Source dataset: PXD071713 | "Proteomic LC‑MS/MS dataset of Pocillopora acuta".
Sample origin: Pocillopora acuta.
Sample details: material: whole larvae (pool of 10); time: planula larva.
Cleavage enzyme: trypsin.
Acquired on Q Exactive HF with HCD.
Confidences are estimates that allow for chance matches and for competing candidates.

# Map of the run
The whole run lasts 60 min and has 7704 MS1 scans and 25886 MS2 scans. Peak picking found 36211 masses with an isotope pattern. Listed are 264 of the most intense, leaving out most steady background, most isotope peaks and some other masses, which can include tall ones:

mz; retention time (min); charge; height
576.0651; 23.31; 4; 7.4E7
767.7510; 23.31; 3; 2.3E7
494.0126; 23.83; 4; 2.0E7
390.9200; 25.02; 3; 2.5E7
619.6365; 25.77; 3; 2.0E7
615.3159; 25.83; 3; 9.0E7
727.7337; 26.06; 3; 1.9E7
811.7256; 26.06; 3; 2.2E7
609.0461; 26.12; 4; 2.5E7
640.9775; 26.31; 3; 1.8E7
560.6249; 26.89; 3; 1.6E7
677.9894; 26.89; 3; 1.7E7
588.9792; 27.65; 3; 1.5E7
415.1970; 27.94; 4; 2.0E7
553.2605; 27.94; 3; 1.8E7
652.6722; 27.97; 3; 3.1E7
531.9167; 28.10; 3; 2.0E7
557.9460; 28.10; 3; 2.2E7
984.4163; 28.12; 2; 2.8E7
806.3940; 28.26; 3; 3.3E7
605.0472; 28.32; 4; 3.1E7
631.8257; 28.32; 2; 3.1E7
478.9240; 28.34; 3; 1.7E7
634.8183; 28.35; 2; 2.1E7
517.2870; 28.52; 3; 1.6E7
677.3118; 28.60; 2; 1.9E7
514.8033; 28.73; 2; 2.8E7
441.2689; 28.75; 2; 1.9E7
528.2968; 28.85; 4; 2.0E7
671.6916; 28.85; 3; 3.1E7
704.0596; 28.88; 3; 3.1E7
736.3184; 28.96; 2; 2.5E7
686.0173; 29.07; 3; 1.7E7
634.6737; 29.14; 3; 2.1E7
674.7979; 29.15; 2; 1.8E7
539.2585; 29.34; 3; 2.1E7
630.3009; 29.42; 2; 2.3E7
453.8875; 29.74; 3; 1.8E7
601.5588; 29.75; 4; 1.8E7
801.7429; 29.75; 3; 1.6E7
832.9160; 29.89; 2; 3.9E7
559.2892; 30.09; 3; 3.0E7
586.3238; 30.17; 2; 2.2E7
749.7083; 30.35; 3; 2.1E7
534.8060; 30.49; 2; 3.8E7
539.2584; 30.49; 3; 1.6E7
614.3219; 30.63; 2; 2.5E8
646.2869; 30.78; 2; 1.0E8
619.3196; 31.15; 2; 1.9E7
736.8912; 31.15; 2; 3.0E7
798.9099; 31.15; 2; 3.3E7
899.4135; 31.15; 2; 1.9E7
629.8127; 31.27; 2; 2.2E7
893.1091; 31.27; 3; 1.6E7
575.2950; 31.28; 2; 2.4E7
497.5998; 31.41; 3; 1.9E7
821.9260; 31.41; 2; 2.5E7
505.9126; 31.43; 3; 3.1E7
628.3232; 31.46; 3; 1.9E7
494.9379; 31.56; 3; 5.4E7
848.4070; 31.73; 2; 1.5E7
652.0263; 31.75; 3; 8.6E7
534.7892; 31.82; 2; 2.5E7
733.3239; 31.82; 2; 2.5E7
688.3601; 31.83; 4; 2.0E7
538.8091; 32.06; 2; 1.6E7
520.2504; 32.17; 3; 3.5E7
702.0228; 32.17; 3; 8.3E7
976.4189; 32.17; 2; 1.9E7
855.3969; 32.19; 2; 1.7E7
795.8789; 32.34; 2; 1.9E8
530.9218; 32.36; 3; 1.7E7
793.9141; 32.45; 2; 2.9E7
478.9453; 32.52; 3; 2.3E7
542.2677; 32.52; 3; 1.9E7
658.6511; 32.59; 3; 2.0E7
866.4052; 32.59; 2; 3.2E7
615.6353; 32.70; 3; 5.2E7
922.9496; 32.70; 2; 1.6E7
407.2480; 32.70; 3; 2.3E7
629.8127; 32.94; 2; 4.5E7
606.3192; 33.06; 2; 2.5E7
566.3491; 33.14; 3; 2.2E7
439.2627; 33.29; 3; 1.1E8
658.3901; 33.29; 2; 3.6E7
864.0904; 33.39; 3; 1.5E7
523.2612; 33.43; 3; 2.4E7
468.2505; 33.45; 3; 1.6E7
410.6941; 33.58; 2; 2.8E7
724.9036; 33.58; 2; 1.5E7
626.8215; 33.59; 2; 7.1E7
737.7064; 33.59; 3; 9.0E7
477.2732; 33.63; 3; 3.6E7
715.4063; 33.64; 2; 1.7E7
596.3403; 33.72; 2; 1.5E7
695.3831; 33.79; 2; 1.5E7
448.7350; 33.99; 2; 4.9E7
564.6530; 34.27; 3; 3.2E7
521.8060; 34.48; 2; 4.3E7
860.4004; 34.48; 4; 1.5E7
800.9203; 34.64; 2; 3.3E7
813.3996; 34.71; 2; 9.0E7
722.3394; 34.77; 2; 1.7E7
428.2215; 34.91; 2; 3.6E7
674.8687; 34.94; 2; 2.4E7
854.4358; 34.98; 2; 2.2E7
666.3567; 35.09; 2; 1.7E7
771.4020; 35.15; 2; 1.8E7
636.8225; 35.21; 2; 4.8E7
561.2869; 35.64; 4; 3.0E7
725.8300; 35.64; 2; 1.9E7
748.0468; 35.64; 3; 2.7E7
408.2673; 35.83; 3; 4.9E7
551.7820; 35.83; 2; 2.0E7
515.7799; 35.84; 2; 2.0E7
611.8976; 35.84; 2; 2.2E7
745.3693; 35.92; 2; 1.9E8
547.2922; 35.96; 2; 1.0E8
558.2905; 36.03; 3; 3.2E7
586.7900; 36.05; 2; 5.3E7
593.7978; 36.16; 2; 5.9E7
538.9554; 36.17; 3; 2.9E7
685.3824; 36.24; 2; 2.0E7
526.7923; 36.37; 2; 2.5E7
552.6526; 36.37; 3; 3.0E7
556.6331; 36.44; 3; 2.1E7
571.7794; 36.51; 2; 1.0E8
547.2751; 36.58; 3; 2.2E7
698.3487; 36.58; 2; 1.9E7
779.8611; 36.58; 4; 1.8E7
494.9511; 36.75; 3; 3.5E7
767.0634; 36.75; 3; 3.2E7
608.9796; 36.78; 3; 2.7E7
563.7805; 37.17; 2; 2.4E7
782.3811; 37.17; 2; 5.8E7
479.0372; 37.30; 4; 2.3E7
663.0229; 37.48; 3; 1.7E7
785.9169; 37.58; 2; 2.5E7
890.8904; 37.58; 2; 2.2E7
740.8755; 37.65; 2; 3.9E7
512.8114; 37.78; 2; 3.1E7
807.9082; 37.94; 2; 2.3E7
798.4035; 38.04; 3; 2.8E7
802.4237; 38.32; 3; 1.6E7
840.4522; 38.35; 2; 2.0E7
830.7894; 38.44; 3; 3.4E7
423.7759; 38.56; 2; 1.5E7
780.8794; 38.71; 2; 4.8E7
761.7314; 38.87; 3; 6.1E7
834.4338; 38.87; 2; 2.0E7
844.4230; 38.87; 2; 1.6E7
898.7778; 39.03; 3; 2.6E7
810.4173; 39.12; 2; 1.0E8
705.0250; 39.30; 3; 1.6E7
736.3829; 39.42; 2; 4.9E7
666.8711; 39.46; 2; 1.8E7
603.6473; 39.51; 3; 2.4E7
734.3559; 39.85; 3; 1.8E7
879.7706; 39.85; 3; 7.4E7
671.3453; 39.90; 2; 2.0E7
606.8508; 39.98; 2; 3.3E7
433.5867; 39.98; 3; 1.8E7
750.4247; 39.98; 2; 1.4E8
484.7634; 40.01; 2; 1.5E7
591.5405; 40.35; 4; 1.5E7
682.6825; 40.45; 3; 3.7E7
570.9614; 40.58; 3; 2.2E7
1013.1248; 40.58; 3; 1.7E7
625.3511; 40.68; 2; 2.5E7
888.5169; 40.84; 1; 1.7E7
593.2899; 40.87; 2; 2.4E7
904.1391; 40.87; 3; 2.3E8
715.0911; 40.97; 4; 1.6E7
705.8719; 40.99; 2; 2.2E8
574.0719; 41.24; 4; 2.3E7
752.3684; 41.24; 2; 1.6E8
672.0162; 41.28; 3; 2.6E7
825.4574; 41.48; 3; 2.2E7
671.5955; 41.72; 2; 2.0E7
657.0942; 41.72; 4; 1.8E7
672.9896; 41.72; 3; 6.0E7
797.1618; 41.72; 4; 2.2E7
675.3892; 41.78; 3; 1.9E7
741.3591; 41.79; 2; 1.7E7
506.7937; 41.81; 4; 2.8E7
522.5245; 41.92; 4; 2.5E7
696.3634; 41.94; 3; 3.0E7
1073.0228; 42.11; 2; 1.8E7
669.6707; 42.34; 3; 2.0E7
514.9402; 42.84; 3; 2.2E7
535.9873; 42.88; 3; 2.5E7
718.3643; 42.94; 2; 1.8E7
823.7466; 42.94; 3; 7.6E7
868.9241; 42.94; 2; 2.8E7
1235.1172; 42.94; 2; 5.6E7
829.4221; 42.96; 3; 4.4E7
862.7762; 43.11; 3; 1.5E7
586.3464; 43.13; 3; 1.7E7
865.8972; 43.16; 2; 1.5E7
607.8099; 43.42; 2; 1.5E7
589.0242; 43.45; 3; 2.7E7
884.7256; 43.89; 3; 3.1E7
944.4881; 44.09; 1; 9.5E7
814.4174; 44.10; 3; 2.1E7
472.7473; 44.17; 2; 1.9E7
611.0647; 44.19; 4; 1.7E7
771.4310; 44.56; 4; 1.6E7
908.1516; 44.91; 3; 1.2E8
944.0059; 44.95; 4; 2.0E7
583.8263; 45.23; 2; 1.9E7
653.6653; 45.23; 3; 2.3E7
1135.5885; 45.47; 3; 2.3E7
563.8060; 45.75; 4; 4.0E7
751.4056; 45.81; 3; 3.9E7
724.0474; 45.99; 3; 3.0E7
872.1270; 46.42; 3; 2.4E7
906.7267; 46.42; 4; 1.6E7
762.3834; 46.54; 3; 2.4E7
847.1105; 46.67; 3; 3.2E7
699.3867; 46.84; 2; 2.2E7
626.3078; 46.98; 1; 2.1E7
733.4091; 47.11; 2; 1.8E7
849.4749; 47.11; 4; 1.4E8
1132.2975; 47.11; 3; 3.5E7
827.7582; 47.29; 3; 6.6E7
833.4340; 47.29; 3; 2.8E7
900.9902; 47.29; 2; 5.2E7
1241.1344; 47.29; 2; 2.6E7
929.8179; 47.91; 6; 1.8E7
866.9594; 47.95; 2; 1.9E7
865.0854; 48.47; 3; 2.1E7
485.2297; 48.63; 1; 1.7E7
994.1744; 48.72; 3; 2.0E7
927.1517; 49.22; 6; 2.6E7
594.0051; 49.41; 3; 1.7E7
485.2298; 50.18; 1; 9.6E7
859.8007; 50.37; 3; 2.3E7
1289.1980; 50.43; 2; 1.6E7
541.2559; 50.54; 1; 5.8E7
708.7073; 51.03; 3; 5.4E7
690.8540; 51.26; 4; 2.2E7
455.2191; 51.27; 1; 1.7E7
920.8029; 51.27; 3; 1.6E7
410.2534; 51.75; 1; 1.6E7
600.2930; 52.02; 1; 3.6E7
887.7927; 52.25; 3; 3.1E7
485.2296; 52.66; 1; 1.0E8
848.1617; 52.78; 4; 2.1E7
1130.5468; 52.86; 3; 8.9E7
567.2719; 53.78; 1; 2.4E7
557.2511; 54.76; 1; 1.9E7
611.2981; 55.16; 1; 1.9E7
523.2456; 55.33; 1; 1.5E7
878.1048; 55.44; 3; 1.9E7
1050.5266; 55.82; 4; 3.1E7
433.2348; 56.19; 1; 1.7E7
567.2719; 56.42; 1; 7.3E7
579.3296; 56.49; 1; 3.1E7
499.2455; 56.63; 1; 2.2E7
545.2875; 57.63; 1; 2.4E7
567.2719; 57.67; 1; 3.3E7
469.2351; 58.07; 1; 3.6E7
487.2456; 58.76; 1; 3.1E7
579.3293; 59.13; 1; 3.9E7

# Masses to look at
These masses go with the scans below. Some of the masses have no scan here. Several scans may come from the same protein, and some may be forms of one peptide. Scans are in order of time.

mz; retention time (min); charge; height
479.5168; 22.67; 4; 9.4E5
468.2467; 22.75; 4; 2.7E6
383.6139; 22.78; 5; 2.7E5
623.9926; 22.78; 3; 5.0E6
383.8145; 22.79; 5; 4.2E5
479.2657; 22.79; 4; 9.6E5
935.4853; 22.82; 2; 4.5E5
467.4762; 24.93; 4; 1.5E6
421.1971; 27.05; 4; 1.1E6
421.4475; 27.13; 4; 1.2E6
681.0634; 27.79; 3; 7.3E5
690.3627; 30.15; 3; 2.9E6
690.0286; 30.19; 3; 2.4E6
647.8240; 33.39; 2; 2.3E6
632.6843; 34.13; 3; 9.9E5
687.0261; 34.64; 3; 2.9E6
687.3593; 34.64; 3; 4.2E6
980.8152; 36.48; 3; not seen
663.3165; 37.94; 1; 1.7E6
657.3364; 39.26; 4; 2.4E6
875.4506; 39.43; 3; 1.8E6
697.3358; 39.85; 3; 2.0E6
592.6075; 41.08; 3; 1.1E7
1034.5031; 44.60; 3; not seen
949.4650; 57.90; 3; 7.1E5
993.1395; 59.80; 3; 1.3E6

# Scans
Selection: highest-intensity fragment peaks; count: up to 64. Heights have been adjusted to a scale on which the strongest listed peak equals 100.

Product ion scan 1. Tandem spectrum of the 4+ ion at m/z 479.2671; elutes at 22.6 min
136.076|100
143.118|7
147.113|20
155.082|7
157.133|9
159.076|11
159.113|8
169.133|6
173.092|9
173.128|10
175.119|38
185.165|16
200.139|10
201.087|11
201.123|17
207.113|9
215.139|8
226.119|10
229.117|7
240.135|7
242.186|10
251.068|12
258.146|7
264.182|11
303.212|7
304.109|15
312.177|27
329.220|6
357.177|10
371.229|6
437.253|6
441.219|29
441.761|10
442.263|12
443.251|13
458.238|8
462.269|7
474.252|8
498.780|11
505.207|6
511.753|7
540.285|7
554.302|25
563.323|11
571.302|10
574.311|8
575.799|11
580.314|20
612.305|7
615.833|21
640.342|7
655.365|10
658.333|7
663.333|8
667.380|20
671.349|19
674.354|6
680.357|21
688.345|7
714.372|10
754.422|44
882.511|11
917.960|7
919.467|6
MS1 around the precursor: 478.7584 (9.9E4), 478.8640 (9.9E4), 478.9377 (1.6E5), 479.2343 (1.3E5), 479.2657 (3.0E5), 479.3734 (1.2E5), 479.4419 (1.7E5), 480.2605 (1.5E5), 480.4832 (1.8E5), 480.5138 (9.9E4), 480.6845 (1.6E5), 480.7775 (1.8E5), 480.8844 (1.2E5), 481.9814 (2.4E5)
Fragment matches: 175.12 -> y1, 312.18 -> y2, 441.22 -> y3, 554.30 -> y4, 667.38 -> y5, 754.42 -> y6, 882.51 -> y7, 441.76 -> y7^2, 498.78 -> y8^2, 580.31 -> y9^2, 615.83 -> y10^2, 680.36 -> y11^2, 242.19 -> b2, 371.23 -> b3, 442.26 -> b4, 571.30 -> y9-18^2, 671.35 -> y11-18^2, 173.09 -> int(EA-28), 173.13 -> int(SL-28), 201.09 -> int(EA), 201.12 -> int(SL), 240.14 -> int(KE-18), 258.15 -> int(KE), 329.22 -> int(KSL), 443.25 -> int(SLIE), 136.08 -> Imm-Y
Ranked matches:
1) LKEAIEAYNKSLIEHR (confidence 0.99)

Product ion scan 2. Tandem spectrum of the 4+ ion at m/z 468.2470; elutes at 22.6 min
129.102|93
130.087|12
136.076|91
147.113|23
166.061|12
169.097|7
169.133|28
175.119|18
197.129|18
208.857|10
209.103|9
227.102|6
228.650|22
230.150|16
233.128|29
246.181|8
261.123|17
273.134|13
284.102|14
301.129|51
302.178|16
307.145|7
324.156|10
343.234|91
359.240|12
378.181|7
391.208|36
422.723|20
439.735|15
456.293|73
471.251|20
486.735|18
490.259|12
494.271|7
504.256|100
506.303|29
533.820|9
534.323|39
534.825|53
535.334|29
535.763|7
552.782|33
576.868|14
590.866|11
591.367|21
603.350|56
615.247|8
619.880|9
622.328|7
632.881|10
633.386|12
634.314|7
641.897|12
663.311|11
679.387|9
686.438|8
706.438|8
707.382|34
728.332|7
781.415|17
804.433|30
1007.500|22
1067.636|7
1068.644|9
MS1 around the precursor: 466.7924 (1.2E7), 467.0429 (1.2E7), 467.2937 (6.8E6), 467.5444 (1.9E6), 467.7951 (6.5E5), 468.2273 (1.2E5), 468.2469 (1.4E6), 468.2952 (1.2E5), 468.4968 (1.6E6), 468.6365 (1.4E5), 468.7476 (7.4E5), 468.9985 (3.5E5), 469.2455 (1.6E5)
Fragment matches: 147.11 -> y1, 246.18 -> y2, 343.23 -> y3, 603.35 -> y5, 302.18 -> y5^2, 707.38 -> y12^2, 301.13 -> b2, 781.42 -> b7, 391.21 -> b7^2, 439.74 -> b8^2, 1007.50 -> b9, 504.26 -> b9^2, 552.78 -> b10^2, 634.31 -> b11^2, 129.10 -> y1-18, 130.09 -> y1-17, 273.13 -> a2, 169.10 -> int(PA), 169.13 -> int(PV-28), 197.13 -> int(PV), 227.10 -> int(PE), 233.13 -> int(PY-28), 261.12 -> int(PY), 324.16 -> int(PEP), 136.08 -> Imm-Y
Ranked matches:
1) YHGVRPAPEPYPYPVK (confidence 0.99)

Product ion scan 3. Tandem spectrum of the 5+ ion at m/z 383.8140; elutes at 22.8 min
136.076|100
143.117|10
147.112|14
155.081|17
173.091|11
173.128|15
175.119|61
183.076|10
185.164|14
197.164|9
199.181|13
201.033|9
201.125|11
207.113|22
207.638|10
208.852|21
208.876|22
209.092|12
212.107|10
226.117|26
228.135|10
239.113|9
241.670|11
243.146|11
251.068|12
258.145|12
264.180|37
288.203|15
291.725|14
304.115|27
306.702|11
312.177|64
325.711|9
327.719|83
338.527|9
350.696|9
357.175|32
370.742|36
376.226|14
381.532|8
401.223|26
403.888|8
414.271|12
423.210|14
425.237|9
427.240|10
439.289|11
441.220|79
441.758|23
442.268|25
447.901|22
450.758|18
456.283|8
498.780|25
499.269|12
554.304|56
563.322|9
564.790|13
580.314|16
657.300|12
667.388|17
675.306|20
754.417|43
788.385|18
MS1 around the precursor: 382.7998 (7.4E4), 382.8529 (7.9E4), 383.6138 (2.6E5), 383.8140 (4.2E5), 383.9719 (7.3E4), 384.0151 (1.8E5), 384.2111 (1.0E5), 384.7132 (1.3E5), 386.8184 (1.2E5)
Fragment matches: 175.12 -> y1, 312.18 -> y2, 441.22 -> y3, 554.30 -> y4, 667.39 -> y5, 754.42 -> y6, 441.76 -> y7^2, 498.78 -> y8^2, 580.31 -> y9^2, 442.27 -> b4, 423.21 -> y3-18, 212.11 -> y3-18^2, 425.24 -> b4-17, 414.27 -> a4, 173.13 -> int(SL-28), 201.13 -> int(SL), 243.15 -> int(NK), 258.15 -> int(KE), 136.08 -> Imm-Y
Ranked matches:
1) LKEAIEAYNKSLIEHR at M+1 (confidence 0.99)

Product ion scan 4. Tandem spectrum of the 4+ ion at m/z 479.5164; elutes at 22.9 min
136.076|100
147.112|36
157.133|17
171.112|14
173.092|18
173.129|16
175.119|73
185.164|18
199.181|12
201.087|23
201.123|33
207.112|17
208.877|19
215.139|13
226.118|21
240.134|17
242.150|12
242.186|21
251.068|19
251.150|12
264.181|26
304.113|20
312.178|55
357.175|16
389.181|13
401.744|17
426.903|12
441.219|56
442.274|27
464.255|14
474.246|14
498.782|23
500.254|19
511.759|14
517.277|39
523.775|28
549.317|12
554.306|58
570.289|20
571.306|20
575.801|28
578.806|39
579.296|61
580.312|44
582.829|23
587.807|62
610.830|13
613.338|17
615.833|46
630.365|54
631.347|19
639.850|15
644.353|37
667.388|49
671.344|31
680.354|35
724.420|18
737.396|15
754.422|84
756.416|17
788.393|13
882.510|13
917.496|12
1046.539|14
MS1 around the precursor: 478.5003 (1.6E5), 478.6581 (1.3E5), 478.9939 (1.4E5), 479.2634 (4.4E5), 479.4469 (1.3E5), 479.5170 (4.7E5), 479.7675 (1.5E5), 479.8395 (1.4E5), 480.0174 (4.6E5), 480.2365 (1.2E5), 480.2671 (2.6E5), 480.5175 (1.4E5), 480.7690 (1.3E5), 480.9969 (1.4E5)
Fragment matches: 175.12 -> y1, 312.18 -> y2, 441.22 -> y3, 554.31 -> y4, 667.39 -> y5, 754.42 -> y6, 882.51 -> y7, 498.78 -> y8^2, 580.31 -> y9^2, 615.83 -> y10^2, 680.35 -> y11^2, 242.19 -> b2, 737.40 -> y6-17, 571.31 -> y9-18^2, 671.34 -> y11-18^2, 173.09 -> int(EA-28), 173.13 -> int(SL-28), 201.09 -> int(EA), 201.12 -> int(SL), 136.08 -> Imm-Y
Ranked matches:
1) LKEAIEAYNKSLIEHR at M+1 (confidence 0.99)

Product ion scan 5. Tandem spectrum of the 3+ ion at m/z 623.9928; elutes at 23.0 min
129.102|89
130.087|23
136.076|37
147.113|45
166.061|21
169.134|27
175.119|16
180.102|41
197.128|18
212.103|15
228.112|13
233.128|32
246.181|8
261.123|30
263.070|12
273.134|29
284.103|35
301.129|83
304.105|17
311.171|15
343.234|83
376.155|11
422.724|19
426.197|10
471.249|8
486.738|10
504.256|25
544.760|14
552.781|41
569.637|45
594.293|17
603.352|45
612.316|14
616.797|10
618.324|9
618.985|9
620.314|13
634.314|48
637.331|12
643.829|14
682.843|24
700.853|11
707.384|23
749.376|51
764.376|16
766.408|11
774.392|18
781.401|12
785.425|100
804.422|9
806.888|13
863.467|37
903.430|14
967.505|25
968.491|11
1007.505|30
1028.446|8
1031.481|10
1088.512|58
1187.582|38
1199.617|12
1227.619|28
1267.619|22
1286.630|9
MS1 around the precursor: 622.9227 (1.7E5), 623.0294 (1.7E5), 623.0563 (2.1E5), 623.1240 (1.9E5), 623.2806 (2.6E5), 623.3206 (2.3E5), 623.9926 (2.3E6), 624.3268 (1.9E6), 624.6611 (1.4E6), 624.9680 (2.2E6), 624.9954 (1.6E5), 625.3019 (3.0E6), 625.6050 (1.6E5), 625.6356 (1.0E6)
The same neutral mass as scan 2, in a different charge state and at about the same time. Shared peaks include that scan's b9^2, b10^2, b11^2, y1, y2, y3, y5 and y12^2.
Fragment matches: 147.11 -> y1, 246.18 -> y2, 343.23 -> y3, 603.35 -> y5, 766.41 -> y6, 863.47 -> y7, 707.38 -> y12^2, 785.43 -> y14^2, 569.64 -> y15^3, 301.13 -> b2, 781.40 -> b7, 1007.51 -> b9, 504.26 -> b9^2, 552.78 -> b10^2, 1267.62 -> b11, 634.31 -> b11^2, 682.84 -> b12^2, 764.38 -> b13^2, 129.10 -> y1-18, 130.09 -> y1-17, 273.13 -> a2, 618.32 -> parent-17^3, 169.13 -> int(PV-28), 197.13 -> int(PV), 233.13 -> int(PY-28), 261.12 -> int(PY), 136.08 -> Imm-Y
Ranked matches:
1) YHGVRPAPEPYPYPVK (confidence 0.99)
Probably mixed in: IM[+15.9949]DPNVVGQEHYEVAR (3+, m/z 624.97): 175.12 -> y1, 376.16 -> b3, 637.33 -> y5, 774.39 -> y6, 903.43 -> y7, 1088.51 -> y9, 1187.58 -> y10

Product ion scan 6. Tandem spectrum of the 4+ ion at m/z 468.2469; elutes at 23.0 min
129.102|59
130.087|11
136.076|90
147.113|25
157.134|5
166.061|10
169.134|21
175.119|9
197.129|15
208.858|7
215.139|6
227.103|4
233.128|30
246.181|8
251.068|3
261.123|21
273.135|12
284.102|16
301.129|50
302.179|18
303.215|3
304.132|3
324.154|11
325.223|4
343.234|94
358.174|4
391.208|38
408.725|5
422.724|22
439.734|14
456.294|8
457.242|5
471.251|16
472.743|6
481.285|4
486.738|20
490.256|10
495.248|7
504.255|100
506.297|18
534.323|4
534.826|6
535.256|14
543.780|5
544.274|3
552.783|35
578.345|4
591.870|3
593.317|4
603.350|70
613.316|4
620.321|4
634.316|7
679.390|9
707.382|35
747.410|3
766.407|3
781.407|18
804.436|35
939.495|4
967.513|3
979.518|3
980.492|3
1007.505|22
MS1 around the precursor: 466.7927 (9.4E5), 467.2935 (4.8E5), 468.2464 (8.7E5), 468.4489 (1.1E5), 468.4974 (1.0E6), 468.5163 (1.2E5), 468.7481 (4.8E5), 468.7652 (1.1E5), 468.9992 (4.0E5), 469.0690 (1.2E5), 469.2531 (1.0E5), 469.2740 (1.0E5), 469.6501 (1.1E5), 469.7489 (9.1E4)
The same precursor as scan 2 and at about the same time. The peaks in common include scan 2's b10^2, b11^2, y1, y2, y3, y5, y5^2 and y12^2.
Fragment matches: 147.11 -> y1, 246.18 -> y2, 343.23 -> y3, 506.30 -> y4, 603.35 -> y5, 302.18 -> y5^2, 766.41 -> y6, 707.38 -> y12^2, 301.13 -> b2, 613.32 -> b5, 781.41 -> b7, 391.21 -> b7^2, 439.73 -> b8^2, 1007.51 -> b9, 504.26 -> b9^2, 552.78 -> b10^2, 634.32 -> b11^2, 129.10 -> y1-18, 130.09 -> y1-17, 325.22 -> y3-18, 620.32 -> y11-18^2, 495.25 -> b9-18^2, 543.78 -> b10-18^2, 544.27 -> b10-17^2, 273.14 -> a2, 169.13 -> int(PV-28), 197.13 -> int(PV), 227.10 -> int(PE), 233.13 -> int(PY-28), 261.12 -> int(PY), 324.15 -> int(PEP), 358.17 -> int(PYP), 457.24 -> int(PYPV), 136.08 -> Imm-Y
Ranked matches:
1) YHGVRPAPEPYPYPVK (confidence 0.99)

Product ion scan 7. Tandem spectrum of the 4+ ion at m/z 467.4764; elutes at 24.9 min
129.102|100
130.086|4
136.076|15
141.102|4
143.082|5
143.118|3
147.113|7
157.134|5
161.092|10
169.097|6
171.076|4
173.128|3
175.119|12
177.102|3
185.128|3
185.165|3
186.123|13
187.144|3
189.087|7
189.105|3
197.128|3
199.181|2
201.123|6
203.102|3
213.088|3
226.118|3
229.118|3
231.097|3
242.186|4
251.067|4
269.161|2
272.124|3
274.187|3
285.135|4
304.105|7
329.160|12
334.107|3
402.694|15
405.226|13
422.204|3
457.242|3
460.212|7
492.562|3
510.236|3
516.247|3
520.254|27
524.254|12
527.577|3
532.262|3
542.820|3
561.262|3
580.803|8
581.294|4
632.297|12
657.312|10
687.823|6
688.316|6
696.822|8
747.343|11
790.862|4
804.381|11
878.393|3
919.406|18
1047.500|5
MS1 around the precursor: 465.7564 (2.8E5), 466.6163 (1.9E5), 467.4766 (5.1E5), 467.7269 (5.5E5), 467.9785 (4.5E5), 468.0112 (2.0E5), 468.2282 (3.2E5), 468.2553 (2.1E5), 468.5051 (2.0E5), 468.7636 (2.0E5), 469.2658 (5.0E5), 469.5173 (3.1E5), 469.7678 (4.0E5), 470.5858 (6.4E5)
Fragment matches: 175.12 -> y1, 274.19 -> y2, 405.23 -> y3, 520.25 -> y4, 657.31 -> y5, 329.16 -> y5^2, 804.38 -> y6, 402.69 -> y6^2, 919.41 -> y7, 460.21 -> y7^2, 1047.50 -> y8, 524.25 -> y8^2, 580.80 -> y9^2, 632.30 -> y10^2, 696.82 -> y11^2, 747.34 -> y12^2, 790.86 -> y13^2, 527.58 -> y13^3, 561.26 -> y14^3, 186.12 -> b2, 532.26 -> b10^2, 687.82 -> y11-18^2, 688.32 -> y11-17^2, 169.10 -> b2-17, 269.16 -> b3-18, 457.24 -> b5-18, 161.09 -> int(TS-28), 171.08 -> int(TS-18), 189.09 -> int(TS), 203.10 -> int(TE-28), 213.09 -> int(TE-18), 231.10 -> int(TE), 242.19 -> int(LK), 285.14 -> int(FH), 334.11 -> int(TEC)
Ranked matches:
1) GKTSTECLKDFHDMVR (confidence 0.90)

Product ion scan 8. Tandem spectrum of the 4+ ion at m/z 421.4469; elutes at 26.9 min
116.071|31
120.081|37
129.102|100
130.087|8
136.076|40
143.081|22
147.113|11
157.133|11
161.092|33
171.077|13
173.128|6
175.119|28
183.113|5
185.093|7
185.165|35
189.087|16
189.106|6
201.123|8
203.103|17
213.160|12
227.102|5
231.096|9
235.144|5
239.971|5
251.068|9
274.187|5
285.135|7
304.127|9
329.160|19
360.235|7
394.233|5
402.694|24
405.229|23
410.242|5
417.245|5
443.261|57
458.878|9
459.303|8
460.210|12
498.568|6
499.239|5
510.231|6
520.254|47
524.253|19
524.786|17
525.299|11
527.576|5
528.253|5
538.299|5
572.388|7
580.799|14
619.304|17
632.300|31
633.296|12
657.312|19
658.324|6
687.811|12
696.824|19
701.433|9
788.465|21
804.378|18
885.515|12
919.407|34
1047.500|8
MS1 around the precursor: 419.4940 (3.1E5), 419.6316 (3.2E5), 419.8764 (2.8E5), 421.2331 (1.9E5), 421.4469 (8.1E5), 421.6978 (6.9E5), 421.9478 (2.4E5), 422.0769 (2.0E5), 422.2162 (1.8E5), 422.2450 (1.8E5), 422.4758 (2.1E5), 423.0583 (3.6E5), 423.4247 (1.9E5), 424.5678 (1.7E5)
Fragment matches: 175.12 -> y1, 274.19 -> y2, 405.23 -> y3, 520.25 -> y4, 657.31 -> y5, 329.16 -> y5^2, 804.38 -> y6, 402.69 -> y6^2, 919.41 -> y7, 460.21 -> y7^2, 1047.50 -> y8, 524.25 -> y8^2, 580.80 -> y9^2, 632.30 -> y10^2, 696.82 -> y11^2, 498.57 -> y12^3, 527.58 -> y13^3, 189.09 -> b2, 687.81 -> y11-18^2, 171.08 -> b2-18, 161.09 -> a2, 203.10 -> int(TE-28), 231.10 -> int(TE), 285.14 -> int(FH), 528.25 -> int(KDFH), 120.08 -> Imm-F
Ranked matches:
1) TSTECLKDFHDMVR at M+1 (confidence 0.90)

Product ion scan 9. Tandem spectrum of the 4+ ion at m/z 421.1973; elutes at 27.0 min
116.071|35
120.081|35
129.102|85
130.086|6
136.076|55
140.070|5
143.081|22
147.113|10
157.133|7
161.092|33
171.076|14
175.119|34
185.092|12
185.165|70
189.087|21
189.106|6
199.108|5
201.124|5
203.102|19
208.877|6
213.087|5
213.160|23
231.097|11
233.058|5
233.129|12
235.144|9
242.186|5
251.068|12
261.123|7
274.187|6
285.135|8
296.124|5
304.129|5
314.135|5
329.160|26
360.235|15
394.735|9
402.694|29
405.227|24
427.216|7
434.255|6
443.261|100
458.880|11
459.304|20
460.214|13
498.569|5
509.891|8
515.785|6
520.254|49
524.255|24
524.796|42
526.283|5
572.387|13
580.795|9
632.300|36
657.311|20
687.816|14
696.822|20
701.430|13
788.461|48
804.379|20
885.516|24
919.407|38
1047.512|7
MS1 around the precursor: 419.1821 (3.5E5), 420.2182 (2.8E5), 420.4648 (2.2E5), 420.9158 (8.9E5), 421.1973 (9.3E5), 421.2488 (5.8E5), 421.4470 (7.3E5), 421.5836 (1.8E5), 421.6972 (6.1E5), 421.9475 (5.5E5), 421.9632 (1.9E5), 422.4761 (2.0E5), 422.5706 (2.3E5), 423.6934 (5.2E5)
Relative to scan 7, the neutral mass is about 185.12 Da lighter. The peaks in common include scan 7's y6, y6^2, y7, y8, y8^2, y9^2, y10^2 and y11^2.
Fragment matches: 175.12 -> y1, 274.19 -> y2, 405.23 -> y3, 520.25 -> y4, 657.31 -> y5, 329.16 -> y5^2, 804.38 -> y6, 402.69 -> y6^2, 919.41 -> y7, 1047.51 -> y8, 524.26 -> y8^2, 580.80 -> y9^2, 632.30 -> y10^2, 696.82 -> y11^2, 498.57 -> y12^3, 189.09 -> b2, 687.82 -> y11-18^2, 171.08 -> b2-18, 161.09 -> a2, 120.08 -> Imm-F
Ranked matches:
1) TSTECLKDFHDMVR (confidence 0.90)

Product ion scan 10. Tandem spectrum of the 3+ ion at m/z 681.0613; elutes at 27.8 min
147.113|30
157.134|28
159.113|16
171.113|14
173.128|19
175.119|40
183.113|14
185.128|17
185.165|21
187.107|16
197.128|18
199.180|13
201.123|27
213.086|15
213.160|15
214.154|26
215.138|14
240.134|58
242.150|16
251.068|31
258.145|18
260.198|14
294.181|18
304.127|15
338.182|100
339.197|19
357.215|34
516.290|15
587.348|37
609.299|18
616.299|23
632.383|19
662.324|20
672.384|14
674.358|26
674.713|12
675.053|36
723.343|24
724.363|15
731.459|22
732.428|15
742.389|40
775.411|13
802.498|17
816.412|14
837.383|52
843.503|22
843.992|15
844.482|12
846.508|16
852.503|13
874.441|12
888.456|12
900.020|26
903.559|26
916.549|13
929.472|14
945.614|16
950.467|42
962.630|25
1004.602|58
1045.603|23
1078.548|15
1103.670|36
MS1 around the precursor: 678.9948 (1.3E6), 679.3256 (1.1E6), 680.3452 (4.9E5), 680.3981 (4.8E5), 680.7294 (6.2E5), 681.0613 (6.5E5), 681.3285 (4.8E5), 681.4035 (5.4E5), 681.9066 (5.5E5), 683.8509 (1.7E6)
Fragment matches: 175.12 -> y1, 338.18 -> y2, 609.30 -> y5, 723.34 -> y6, 837.38 -> y7, 950.47 -> y8, 900.02 -> y16^2, 242.15 -> b2, 214.15 -> a2, 675.05 -> parent-17^3
Ranked matches:
1) QIIGRPVVVKLNNGVDYR at M+1 (confidence 0.90)

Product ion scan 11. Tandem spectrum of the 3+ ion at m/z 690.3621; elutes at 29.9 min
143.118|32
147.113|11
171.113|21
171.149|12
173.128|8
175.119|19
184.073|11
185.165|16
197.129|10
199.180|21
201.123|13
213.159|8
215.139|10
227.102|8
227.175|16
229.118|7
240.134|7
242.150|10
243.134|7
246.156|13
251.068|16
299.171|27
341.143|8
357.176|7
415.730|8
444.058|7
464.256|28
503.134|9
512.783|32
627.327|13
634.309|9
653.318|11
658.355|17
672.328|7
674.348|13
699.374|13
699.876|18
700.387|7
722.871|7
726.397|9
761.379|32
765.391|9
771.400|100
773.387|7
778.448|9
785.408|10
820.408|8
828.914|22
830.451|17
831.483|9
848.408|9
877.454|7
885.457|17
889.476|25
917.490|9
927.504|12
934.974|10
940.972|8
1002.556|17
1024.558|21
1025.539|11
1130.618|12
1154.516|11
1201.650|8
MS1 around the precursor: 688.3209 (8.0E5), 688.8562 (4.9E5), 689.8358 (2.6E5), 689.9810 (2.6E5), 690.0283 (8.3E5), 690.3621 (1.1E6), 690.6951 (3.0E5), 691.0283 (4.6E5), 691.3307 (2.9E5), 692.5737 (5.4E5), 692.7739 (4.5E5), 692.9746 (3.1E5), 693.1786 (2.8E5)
Fragment matches: 175.12 -> y1, 246.16 -> y2, 674.35 -> y6, 761.38 -> y7, 889.48 -> y8, 1002.56 -> y9, 1130.62 -> y10, 1201.65 -> y11, 658.36 -> y12^2, 722.87 -> y13^2, 771.40 -> y14^2, 828.91 -> y15^2, 885.46 -> y16^2, 171.11 -> b2, 299.17 -> b3, 820.41 -> y15-17^2, 940.97 -> y17-17^2, 143.12 -> a2, 201.12 -> int(LD-28), 215.14 -> int(LE-28), 227.10 -> int(PE), 229.12 -> int(LD), 242.15 -> int(LQ), 243.13 -> int(LE), 341.14 -> int(PEN), 357.18 -> int(QLD)
Ranked matches:
1) GLQLDPENAQLKSGLEEAR at M+1 (confidence 0.99)

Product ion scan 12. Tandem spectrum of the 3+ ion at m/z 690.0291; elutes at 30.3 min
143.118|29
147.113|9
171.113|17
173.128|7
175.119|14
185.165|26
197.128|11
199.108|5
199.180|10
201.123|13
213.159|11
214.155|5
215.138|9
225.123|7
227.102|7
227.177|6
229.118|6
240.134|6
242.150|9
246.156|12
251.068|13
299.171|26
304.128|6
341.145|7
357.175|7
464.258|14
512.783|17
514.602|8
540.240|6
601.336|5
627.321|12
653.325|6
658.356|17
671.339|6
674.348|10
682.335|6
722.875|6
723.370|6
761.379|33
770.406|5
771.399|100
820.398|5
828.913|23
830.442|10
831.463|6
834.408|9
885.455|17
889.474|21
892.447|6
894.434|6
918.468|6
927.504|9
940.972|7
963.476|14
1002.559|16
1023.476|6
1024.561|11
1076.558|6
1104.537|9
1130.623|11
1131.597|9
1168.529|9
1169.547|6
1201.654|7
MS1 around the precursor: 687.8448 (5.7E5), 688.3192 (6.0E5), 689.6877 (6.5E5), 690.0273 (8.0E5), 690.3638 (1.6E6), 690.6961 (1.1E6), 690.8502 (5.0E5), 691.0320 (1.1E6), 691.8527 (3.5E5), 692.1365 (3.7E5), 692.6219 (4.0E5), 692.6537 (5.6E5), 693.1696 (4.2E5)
Fragment matches: 175.12 -> y1, 246.16 -> y2, 674.35 -> y6, 761.38 -> y7, 889.47 -> y8, 1002.56 -> y9, 1130.62 -> y10, 1201.65 -> y11, 601.34 -> y11^2, 658.36 -> y12^2, 722.88 -> y13^2, 771.40 -> y14^2, 828.91 -> y15^2, 885.46 -> y16^2, 171.11 -> b2, 299.17 -> b3, 820.40 -> y15-17^2, 940.97 -> y17-17^2, 143.12 -> a2, 199.11 -> int(PE-28), 201.12 -> int(LD-28), 214.16 -> int(LQ-28), 227.10 -> int(PE), 229.12 -> int(LD), 242.15 -> int(LQ), 341.15 -> int(PEN), 357.18 -> int(QLD), 540.24 -> int(PENAQ), 653.33 -> int(PENAQL)
Ranked matches:
1) GLQLDPENAQLKSGLEEAR (confidence 0.99)

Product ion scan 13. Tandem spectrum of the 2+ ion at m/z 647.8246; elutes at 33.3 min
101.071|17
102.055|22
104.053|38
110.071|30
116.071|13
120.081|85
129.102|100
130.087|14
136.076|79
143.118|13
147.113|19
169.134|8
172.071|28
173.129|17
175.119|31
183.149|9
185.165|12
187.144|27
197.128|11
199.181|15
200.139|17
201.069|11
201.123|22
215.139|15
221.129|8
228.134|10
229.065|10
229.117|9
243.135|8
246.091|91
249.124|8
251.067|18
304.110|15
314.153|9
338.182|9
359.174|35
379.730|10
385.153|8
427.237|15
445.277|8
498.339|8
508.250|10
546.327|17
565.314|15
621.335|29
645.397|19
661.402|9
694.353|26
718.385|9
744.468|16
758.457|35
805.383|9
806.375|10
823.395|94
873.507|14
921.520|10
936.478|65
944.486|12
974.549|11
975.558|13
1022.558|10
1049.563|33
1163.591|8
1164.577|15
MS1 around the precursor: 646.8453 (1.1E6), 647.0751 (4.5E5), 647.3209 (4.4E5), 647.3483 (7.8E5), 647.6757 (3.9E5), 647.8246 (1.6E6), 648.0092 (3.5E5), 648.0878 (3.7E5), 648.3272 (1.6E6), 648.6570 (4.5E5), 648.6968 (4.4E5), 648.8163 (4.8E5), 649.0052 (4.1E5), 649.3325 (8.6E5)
Fragment matches: 175.12 -> y1, 338.18 -> y2, 565.31 -> y4, 694.35 -> y5, 823.40 -> y6, 936.48 -> y7, 1049.56 -> y8, 246.09 -> b2, 359.17 -> b3, 805.38 -> y6-18, 806.38 -> y6-17, 229.07 -> b2-17, 102.06 -> Imm-E, 104.05 -> Imm-M, 136.08 -> Imm-Y
Ranked matches:
1) MNLIEENIYR (confidence 0.99)
Probably mixed in: RKEDNYLTYPYLIPR (3+, m/z 647.68): 498.34 -> y4, 661.40 -> y5, 758.46 -> y6, 921.52 -> y7

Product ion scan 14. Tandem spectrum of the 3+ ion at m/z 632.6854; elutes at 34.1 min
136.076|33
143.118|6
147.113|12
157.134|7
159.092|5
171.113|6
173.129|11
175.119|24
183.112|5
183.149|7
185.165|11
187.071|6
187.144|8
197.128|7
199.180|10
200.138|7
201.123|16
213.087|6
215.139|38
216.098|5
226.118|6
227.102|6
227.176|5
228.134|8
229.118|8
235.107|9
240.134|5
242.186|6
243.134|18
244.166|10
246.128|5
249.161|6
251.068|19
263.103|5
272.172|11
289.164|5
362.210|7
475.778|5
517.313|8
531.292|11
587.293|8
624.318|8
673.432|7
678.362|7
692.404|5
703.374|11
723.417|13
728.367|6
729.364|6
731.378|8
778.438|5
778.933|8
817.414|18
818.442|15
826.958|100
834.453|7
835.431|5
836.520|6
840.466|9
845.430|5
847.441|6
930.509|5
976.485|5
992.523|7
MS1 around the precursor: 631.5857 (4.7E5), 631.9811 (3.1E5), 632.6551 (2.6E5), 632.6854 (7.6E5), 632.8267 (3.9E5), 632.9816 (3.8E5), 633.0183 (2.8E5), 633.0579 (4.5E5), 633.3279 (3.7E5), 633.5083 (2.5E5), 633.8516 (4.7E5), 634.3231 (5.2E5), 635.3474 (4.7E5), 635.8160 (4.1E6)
Fragment matches: 175.12 -> y1, 531.29 -> y4, 703.37 -> y6, 817.41 -> y7, 930.51 -> y8, 692.40 -> y12^2, 778.44 -> y14^2, 826.96 -> y15^2, 243.13 -> b2, 818.44 -> y15-17^2, 731.38 -> b14-17^2, 215.14 -> a2, 778.93 -> y14^2+i
Ranked matches:
1) LEPGDRILALNATNLER at M+1 (confidence 0.99)

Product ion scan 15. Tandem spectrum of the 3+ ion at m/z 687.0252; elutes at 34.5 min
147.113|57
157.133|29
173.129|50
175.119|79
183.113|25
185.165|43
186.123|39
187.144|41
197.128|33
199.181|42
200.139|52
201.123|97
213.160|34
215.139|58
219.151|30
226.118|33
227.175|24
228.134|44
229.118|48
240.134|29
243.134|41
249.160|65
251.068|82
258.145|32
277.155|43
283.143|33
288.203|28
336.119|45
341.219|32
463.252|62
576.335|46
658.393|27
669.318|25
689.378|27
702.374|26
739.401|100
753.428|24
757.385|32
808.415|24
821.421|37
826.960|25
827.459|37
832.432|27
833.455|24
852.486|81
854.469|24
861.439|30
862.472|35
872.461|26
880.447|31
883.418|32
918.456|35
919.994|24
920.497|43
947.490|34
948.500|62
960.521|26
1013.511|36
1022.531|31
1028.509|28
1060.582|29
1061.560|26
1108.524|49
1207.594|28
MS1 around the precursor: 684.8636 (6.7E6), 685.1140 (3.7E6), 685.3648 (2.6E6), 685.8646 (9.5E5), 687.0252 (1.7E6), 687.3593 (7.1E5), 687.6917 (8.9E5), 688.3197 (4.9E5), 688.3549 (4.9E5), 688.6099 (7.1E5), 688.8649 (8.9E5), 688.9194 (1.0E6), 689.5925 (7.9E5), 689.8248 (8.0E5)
Fragment matches: 147.11 -> y1, 463.25 -> y4, 576.34 -> y5, 739.40 -> y6, 852.49 -> y7, 753.43 -> y13^2, 826.96 -> y14^2, 862.47 -> y15^2, 919.99 -> y16^2, 948.50 -> y17^2, 336.12 -> b3, 1108.52 -> b10, 1207.59 -> b11, 258.15 -> y2-17, 827.46 -> y14^2+i, 920.50 -> y16^2+i
Ranked matches:
1) YGDAFLRGNNVLYISTQK (confidence 0.99)

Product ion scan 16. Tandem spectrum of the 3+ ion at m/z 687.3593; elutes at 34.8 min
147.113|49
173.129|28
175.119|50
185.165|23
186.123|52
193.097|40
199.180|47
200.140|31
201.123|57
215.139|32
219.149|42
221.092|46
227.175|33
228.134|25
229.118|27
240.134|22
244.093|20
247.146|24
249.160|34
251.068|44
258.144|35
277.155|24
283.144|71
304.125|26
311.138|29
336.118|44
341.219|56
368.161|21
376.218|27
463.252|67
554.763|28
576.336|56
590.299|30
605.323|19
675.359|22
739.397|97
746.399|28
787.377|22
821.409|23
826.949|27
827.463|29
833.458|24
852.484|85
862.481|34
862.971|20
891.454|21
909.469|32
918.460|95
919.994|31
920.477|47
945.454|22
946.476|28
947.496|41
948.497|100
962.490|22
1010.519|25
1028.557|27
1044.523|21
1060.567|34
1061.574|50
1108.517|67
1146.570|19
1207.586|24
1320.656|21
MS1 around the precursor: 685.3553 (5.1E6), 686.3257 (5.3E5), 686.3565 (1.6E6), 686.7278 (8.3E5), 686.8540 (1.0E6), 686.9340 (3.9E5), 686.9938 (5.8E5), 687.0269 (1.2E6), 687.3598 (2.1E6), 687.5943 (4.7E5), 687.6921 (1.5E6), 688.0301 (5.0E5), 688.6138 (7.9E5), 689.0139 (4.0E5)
Fragment matches: 147.11 -> y1, 376.22 -> y3, 463.25 -> y4, 576.34 -> y5, 739.40 -> y6, 852.48 -> y7, 826.95 -> y14^2, 862.48 -> y15^2, 919.99 -> y16^2, 948.50 -> y17^2, 221.09 -> b2, 336.12 -> b3, 1108.52 -> b10, 554.76 -> b10^2, 1207.59 -> b11, 1320.66 -> b12, 258.14 -> y2-17, 193.10 -> a2, 244.09 -> int(GDA)
Ranked matches:
1) YGDAFLRGNNVLYISTQK at M+1 (confidence 0.99)

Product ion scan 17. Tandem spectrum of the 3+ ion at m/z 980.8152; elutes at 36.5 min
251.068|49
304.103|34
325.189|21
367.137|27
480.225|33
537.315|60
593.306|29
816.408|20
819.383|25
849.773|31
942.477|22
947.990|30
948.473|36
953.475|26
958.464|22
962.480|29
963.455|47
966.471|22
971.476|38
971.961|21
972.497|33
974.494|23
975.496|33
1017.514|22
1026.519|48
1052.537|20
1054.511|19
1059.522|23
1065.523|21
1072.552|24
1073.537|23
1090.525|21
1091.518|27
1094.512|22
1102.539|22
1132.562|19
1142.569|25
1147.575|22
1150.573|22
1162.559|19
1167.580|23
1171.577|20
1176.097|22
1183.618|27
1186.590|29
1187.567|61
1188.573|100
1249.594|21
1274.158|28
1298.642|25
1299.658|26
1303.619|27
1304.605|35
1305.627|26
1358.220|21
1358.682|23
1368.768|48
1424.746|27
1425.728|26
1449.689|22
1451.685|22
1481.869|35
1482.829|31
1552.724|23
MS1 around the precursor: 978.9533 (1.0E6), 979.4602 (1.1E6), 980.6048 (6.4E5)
Fragment matches: none made
Ranked matches: not identified

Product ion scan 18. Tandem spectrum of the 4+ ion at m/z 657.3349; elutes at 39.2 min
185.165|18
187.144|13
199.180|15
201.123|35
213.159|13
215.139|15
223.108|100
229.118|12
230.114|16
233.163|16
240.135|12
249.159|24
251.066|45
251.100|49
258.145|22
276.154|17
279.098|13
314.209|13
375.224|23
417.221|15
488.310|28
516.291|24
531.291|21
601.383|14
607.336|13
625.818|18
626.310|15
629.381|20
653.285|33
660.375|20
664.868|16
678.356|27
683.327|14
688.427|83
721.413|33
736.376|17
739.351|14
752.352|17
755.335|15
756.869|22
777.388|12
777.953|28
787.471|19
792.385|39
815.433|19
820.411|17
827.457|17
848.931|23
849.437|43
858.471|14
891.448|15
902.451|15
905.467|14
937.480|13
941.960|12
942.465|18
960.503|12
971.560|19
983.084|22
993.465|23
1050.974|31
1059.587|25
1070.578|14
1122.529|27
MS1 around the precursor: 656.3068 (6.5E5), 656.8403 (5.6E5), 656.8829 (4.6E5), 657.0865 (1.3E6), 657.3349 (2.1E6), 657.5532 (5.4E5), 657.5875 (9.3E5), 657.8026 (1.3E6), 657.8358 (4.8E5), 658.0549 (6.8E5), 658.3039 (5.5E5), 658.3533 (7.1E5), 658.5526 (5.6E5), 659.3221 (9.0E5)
Fragment matches: 276.15 -> y2, 375.22 -> y3, 488.31 -> y4, 601.38 -> y5, 688.43 -> y6, 815.43 -> y14^2, 201.12 -> b2, 653.29 -> b6, 752.35 -> b7, 258.15 -> y2-18, 664.87 -> y12-17^2
Ranked matches:
1) VTHDEAVNEFHKAEETVSLLVEK at M+2 (confidence 0.45)
2) VTHDEAVN[+0.9840]EFHKAEETVSLLVEK at M+1 (confidence 0.45)
Deamidation and a 13C precursor both add about 1 Da.

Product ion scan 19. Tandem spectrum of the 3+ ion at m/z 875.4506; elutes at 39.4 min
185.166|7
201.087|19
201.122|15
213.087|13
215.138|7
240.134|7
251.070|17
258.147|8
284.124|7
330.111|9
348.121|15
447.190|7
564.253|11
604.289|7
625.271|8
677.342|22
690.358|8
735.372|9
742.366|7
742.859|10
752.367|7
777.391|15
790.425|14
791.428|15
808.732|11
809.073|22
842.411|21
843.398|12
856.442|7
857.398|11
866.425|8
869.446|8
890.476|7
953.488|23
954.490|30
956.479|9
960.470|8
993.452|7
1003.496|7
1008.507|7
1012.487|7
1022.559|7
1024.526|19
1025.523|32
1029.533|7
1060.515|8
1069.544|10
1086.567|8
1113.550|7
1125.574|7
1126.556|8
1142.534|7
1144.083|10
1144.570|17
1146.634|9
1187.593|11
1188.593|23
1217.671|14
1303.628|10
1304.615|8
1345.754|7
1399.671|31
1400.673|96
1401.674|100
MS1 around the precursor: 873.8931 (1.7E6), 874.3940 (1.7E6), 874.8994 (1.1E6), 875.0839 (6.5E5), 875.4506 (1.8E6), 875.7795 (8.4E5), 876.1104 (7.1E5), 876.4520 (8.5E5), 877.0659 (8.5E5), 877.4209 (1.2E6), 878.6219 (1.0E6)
Fragment matches: 1146.63 -> y10, 1217.67 -> y11, 1345.75 -> y12, 1086.57 -> y19^2, 1144.08 -> y20^2, 201.12 -> b2, 752.37 -> b7, 1142.53 -> b10, 1012.49 -> b18^2, 1125.57 -> b20^2, 258.15 -> y2-18, 564.25 -> b5-18, 1060.52 -> b19-17^2, 869.45 -> parent-18^3
Ranked matches:
1) VTHDEAVNEFHKAEETVSLLVEK (confidence 0.90)

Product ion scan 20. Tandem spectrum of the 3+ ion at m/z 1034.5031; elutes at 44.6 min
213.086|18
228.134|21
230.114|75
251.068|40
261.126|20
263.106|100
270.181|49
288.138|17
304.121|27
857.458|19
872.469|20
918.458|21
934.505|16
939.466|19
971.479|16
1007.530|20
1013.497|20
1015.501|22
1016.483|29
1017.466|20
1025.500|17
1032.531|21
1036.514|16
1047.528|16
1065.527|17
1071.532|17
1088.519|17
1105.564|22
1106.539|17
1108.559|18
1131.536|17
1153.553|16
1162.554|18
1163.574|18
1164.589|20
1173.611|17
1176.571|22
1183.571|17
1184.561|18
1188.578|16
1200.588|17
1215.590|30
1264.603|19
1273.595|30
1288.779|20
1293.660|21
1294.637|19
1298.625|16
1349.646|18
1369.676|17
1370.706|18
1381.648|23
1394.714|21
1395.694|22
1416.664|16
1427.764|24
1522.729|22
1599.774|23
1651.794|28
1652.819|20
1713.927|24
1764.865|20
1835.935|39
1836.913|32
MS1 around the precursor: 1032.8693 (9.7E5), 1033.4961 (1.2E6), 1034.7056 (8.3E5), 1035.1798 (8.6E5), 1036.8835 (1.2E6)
Fragment matches: 1164.59 -> y10, 1293.66 -> y11, 1394.71 -> y12, 1522.73 -> y13, 1651.79 -> y14, 1764.87 -> y15, 1835.94 -> y16, 918.46 -> y16^2, 1215.59 -> y21^2, 1416.66 -> y25^2, 1015.50 -> y27^3, 270.18 -> b3, 1264.60 -> y22-17^2, 288.14 -> int(LAC)
Ranked matches:
1) GVLACLDGYM[+15.9949]NIALEQTEEYANGQLKNK (confidence 0.90)

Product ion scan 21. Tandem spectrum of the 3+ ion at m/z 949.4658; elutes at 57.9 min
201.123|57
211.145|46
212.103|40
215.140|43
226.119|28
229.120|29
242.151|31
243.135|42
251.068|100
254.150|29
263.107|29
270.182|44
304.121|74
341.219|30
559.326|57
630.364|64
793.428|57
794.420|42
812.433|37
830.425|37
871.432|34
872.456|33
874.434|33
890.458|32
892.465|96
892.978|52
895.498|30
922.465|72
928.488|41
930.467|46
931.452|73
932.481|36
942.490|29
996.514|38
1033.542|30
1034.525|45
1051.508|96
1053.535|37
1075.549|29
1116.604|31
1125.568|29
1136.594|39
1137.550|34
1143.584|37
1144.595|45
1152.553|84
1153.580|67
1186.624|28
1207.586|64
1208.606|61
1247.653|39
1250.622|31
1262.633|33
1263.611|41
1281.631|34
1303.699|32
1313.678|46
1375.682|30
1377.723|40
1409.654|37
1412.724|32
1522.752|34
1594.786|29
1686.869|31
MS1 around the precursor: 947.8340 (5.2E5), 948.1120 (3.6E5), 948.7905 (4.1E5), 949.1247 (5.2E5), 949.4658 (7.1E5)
Fragment matches: 559.33 -> y5, 630.36 -> y6, 793.43 -> y7, 922.47 -> y8, 1051.51 -> y9, 1152.55 -> y10, 1409.65 -> y12, 1522.75 -> y13, 270.18 -> b3, 341.22 -> b4
Ranked matches:
1) GVLACLDGYMNIALEQTEEYANGQLK at M+3 (confidence 0.85)

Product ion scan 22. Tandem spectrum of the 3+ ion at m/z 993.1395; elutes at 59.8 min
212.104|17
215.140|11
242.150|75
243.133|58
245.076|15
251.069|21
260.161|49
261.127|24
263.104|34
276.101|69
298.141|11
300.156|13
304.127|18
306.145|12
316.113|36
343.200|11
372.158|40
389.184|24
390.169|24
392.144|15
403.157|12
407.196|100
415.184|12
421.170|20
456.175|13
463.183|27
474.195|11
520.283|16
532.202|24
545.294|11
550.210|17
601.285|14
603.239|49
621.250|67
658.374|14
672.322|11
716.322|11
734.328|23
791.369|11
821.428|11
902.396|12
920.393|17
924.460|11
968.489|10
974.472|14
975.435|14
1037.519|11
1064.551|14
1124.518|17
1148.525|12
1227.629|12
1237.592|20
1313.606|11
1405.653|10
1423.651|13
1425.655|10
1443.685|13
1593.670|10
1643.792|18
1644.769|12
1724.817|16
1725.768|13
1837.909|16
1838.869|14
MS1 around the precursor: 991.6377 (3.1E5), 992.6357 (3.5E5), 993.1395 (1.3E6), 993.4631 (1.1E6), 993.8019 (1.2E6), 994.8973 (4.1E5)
Fragment matches: 260.16 -> y2, 407.20 -> y3, 520.28 -> y4, 821.43 -> y7, 1064.55 -> y9, 1227.63 -> y10, 1443.69 -> y12, 1643.79 -> y14, 306.15 -> b3, 421.17 -> b4, 550.21 -> b5, 621.25 -> b6, 734.33 -> b7, 791.37 -> b8, 920.39 -> b9, 1148.53 -> b11, 1405.65 -> b14, 1423.65 -> b26^2, 242.15 -> y2-18, 243.13 -> y2-17, 343.20 -> y3-64, 389.18 -> y3-18, 390.17 -> y3-17, 1724.82 -> y15-18, 403.16 -> b4-18, 532.20 -> b5-18, 603.24 -> b6-18, 716.32 -> b7-18, 902.40 -> b9-18, 215.14 -> int(TL), 245.08 -> int(DE), 261.13 -> int(IM[+15.9949]), 263.10 -> int(FD), 276.10 -> int(M[+15.9949]Q), 300.16 -> int(IGE), 316.11 -> int(DEA), 392.14 -> int(FDE), 415.18 -> int(GELD), 463.18 -> int(AFDE)
Ranked matches:
1) SAFDEAIGELDSVAEDTYKDSTLIM[+15.9949]QL (confidence 0.99)

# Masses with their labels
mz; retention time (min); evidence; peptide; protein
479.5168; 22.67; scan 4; LKEAIEAYNKSLIEHR at M+1; Stress-induced-phosphoprotein 1 (A0AAU9XH26)
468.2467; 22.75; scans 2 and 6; YHGVRPAPEPYPYPVK; ShKT domain-containing protein (A0A3M6T4R0)
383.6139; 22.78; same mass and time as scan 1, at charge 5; LKEAIEAYNKSLIEHR; Stress-induced-phosphoprotein 1 (A0AAU9XH26)
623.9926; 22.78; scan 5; YHGVRPAPEPYPYPVK; ShKT domain-containing protein (A0A3M6T4R0)
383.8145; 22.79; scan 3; LKEAIEAYNKSLIEHR at M+1; Stress-induced-phosphoprotein 1 (A0AAU9XH26)
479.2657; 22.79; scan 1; LKEAIEAYNKSLIEHR; Stress-induced-phosphoprotein 1 (A0AAU9XH26)
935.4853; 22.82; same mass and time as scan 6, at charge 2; YHGVRPAPEPYPYPVK; ShKT domain-containing protein (A0A3M6T4R0)
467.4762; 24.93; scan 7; GKTSTECLKDFHDMVR; ShKT domain-containing protein (A0A3M6T4R0)
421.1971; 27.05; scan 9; TSTECLKDFHDMVR; ShKT domain-containing protein (A0A3M6T4R0)
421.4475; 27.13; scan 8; TSTECLKDFHDMVR at M+1; ShKT domain-containing protein (A0A3M6T4R0)
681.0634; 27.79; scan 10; QIIGRPVVVKLNNGVDYR at M+1; U6 snRNA-associated Sm-like protein LSm6 (A0A3M6UMR3)
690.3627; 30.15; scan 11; GLQLDPENAQLKSGLEEAR at M+1; Stress-induced-phosphoprotein 1 (A0AAU9XH26)
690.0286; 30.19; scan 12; GLQLDPENAQLKSGLEEAR; Stress-induced-phosphoprotein 1 (A0AAU9XH26)
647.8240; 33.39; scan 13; MNLIEENIYR; 14-3-3 domain-containing protein (A0A3M6TLH9)
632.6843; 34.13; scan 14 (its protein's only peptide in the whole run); LEPGDRILALNATNLER at M+1; PDZ domain-containing protein (A0A3M6U8J8) (rests on one peptide)
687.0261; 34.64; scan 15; YGDAFLRGNNVLYISTQK; U6 snRNA-associated Sm-like protein LSm6 (A0A3M6UMR3)
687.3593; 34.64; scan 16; YGDAFLRGNNVLYISTQK at M+1; U6 snRNA-associated Sm-like protein LSm6 (A0A3M6UMR3)
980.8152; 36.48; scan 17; unassigned; -
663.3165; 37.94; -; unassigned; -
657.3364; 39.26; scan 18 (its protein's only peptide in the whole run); VTHDEAVNEFHKAEETVSLLVEK at M+2 (uncertain); PDZ domain-containing protein (A0A3M6U8J8) (rests on one peptide)
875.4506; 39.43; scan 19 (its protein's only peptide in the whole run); VTHDEAVNEFHKAEETVSLLVEK; PDZ domain-containing protein (A0A3M6U8J8) (rests on one peptide)
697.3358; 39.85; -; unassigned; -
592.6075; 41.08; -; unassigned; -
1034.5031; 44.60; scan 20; GVLACLDGYM[+15.9949]NIALEQTEEYANGQLKNK; U6 snRNA-associated Sm-like protein LSm6 (A0A3M6UMR3)
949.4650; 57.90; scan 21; GVLACLDGYMNIALEQTEEYANGQLK at M+3; U6 snRNA-associated Sm-like protein LSm6 (A0A3M6UMR3)
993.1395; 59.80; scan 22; SAFDEAIGELDSVAEDTYKDSTLIM[+15.9949]QL; 14-3-3 domain-containing protein (A0A3M6TLH9)

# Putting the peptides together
- Scans 1, 3, 4, 11 and 12: 2 peptides of Stress-induced-phosphoprotein 1 (PMEA_00022670, A0AAU9XH26, Pocillopora meandrina). These scans cover residues 101-119 and 325-340 of its 552 residues.
- Scans 2, 5, 6, 7, 8 and 9: 3 peptides of ShKT domain-containing protein (pdam_00003792, A0A3M6T4R0, Pocillopora damicornis). These scans cover residues 89-104 and 198-213 of its 286 residues.
- Scans 10, 15, 16, 20 and 21: 4 peptides of U6 snRNA-associated Sm-like protein LSm6 (pdam_00001115, A0A3M6UMR3, Pocillopora damicornis). These scans cover residues 13-76 of its 80 residues.
- Scans 13 and 22: 2 peptides of 14-3-3 domain-containing protein (pdam_00009842, A0A3M6TLH9, Pocillopora damicornis). These scans cover residues 257-266 and 463-489 of its 507 residues.
- Scans 14, 18 and 19: 2 peptides of PDZ domain-containing protein (pdam_00002925, A0A3M6U8J8, Pocillopora damicornis). These scans cover residues 392-431 of its 505 residues.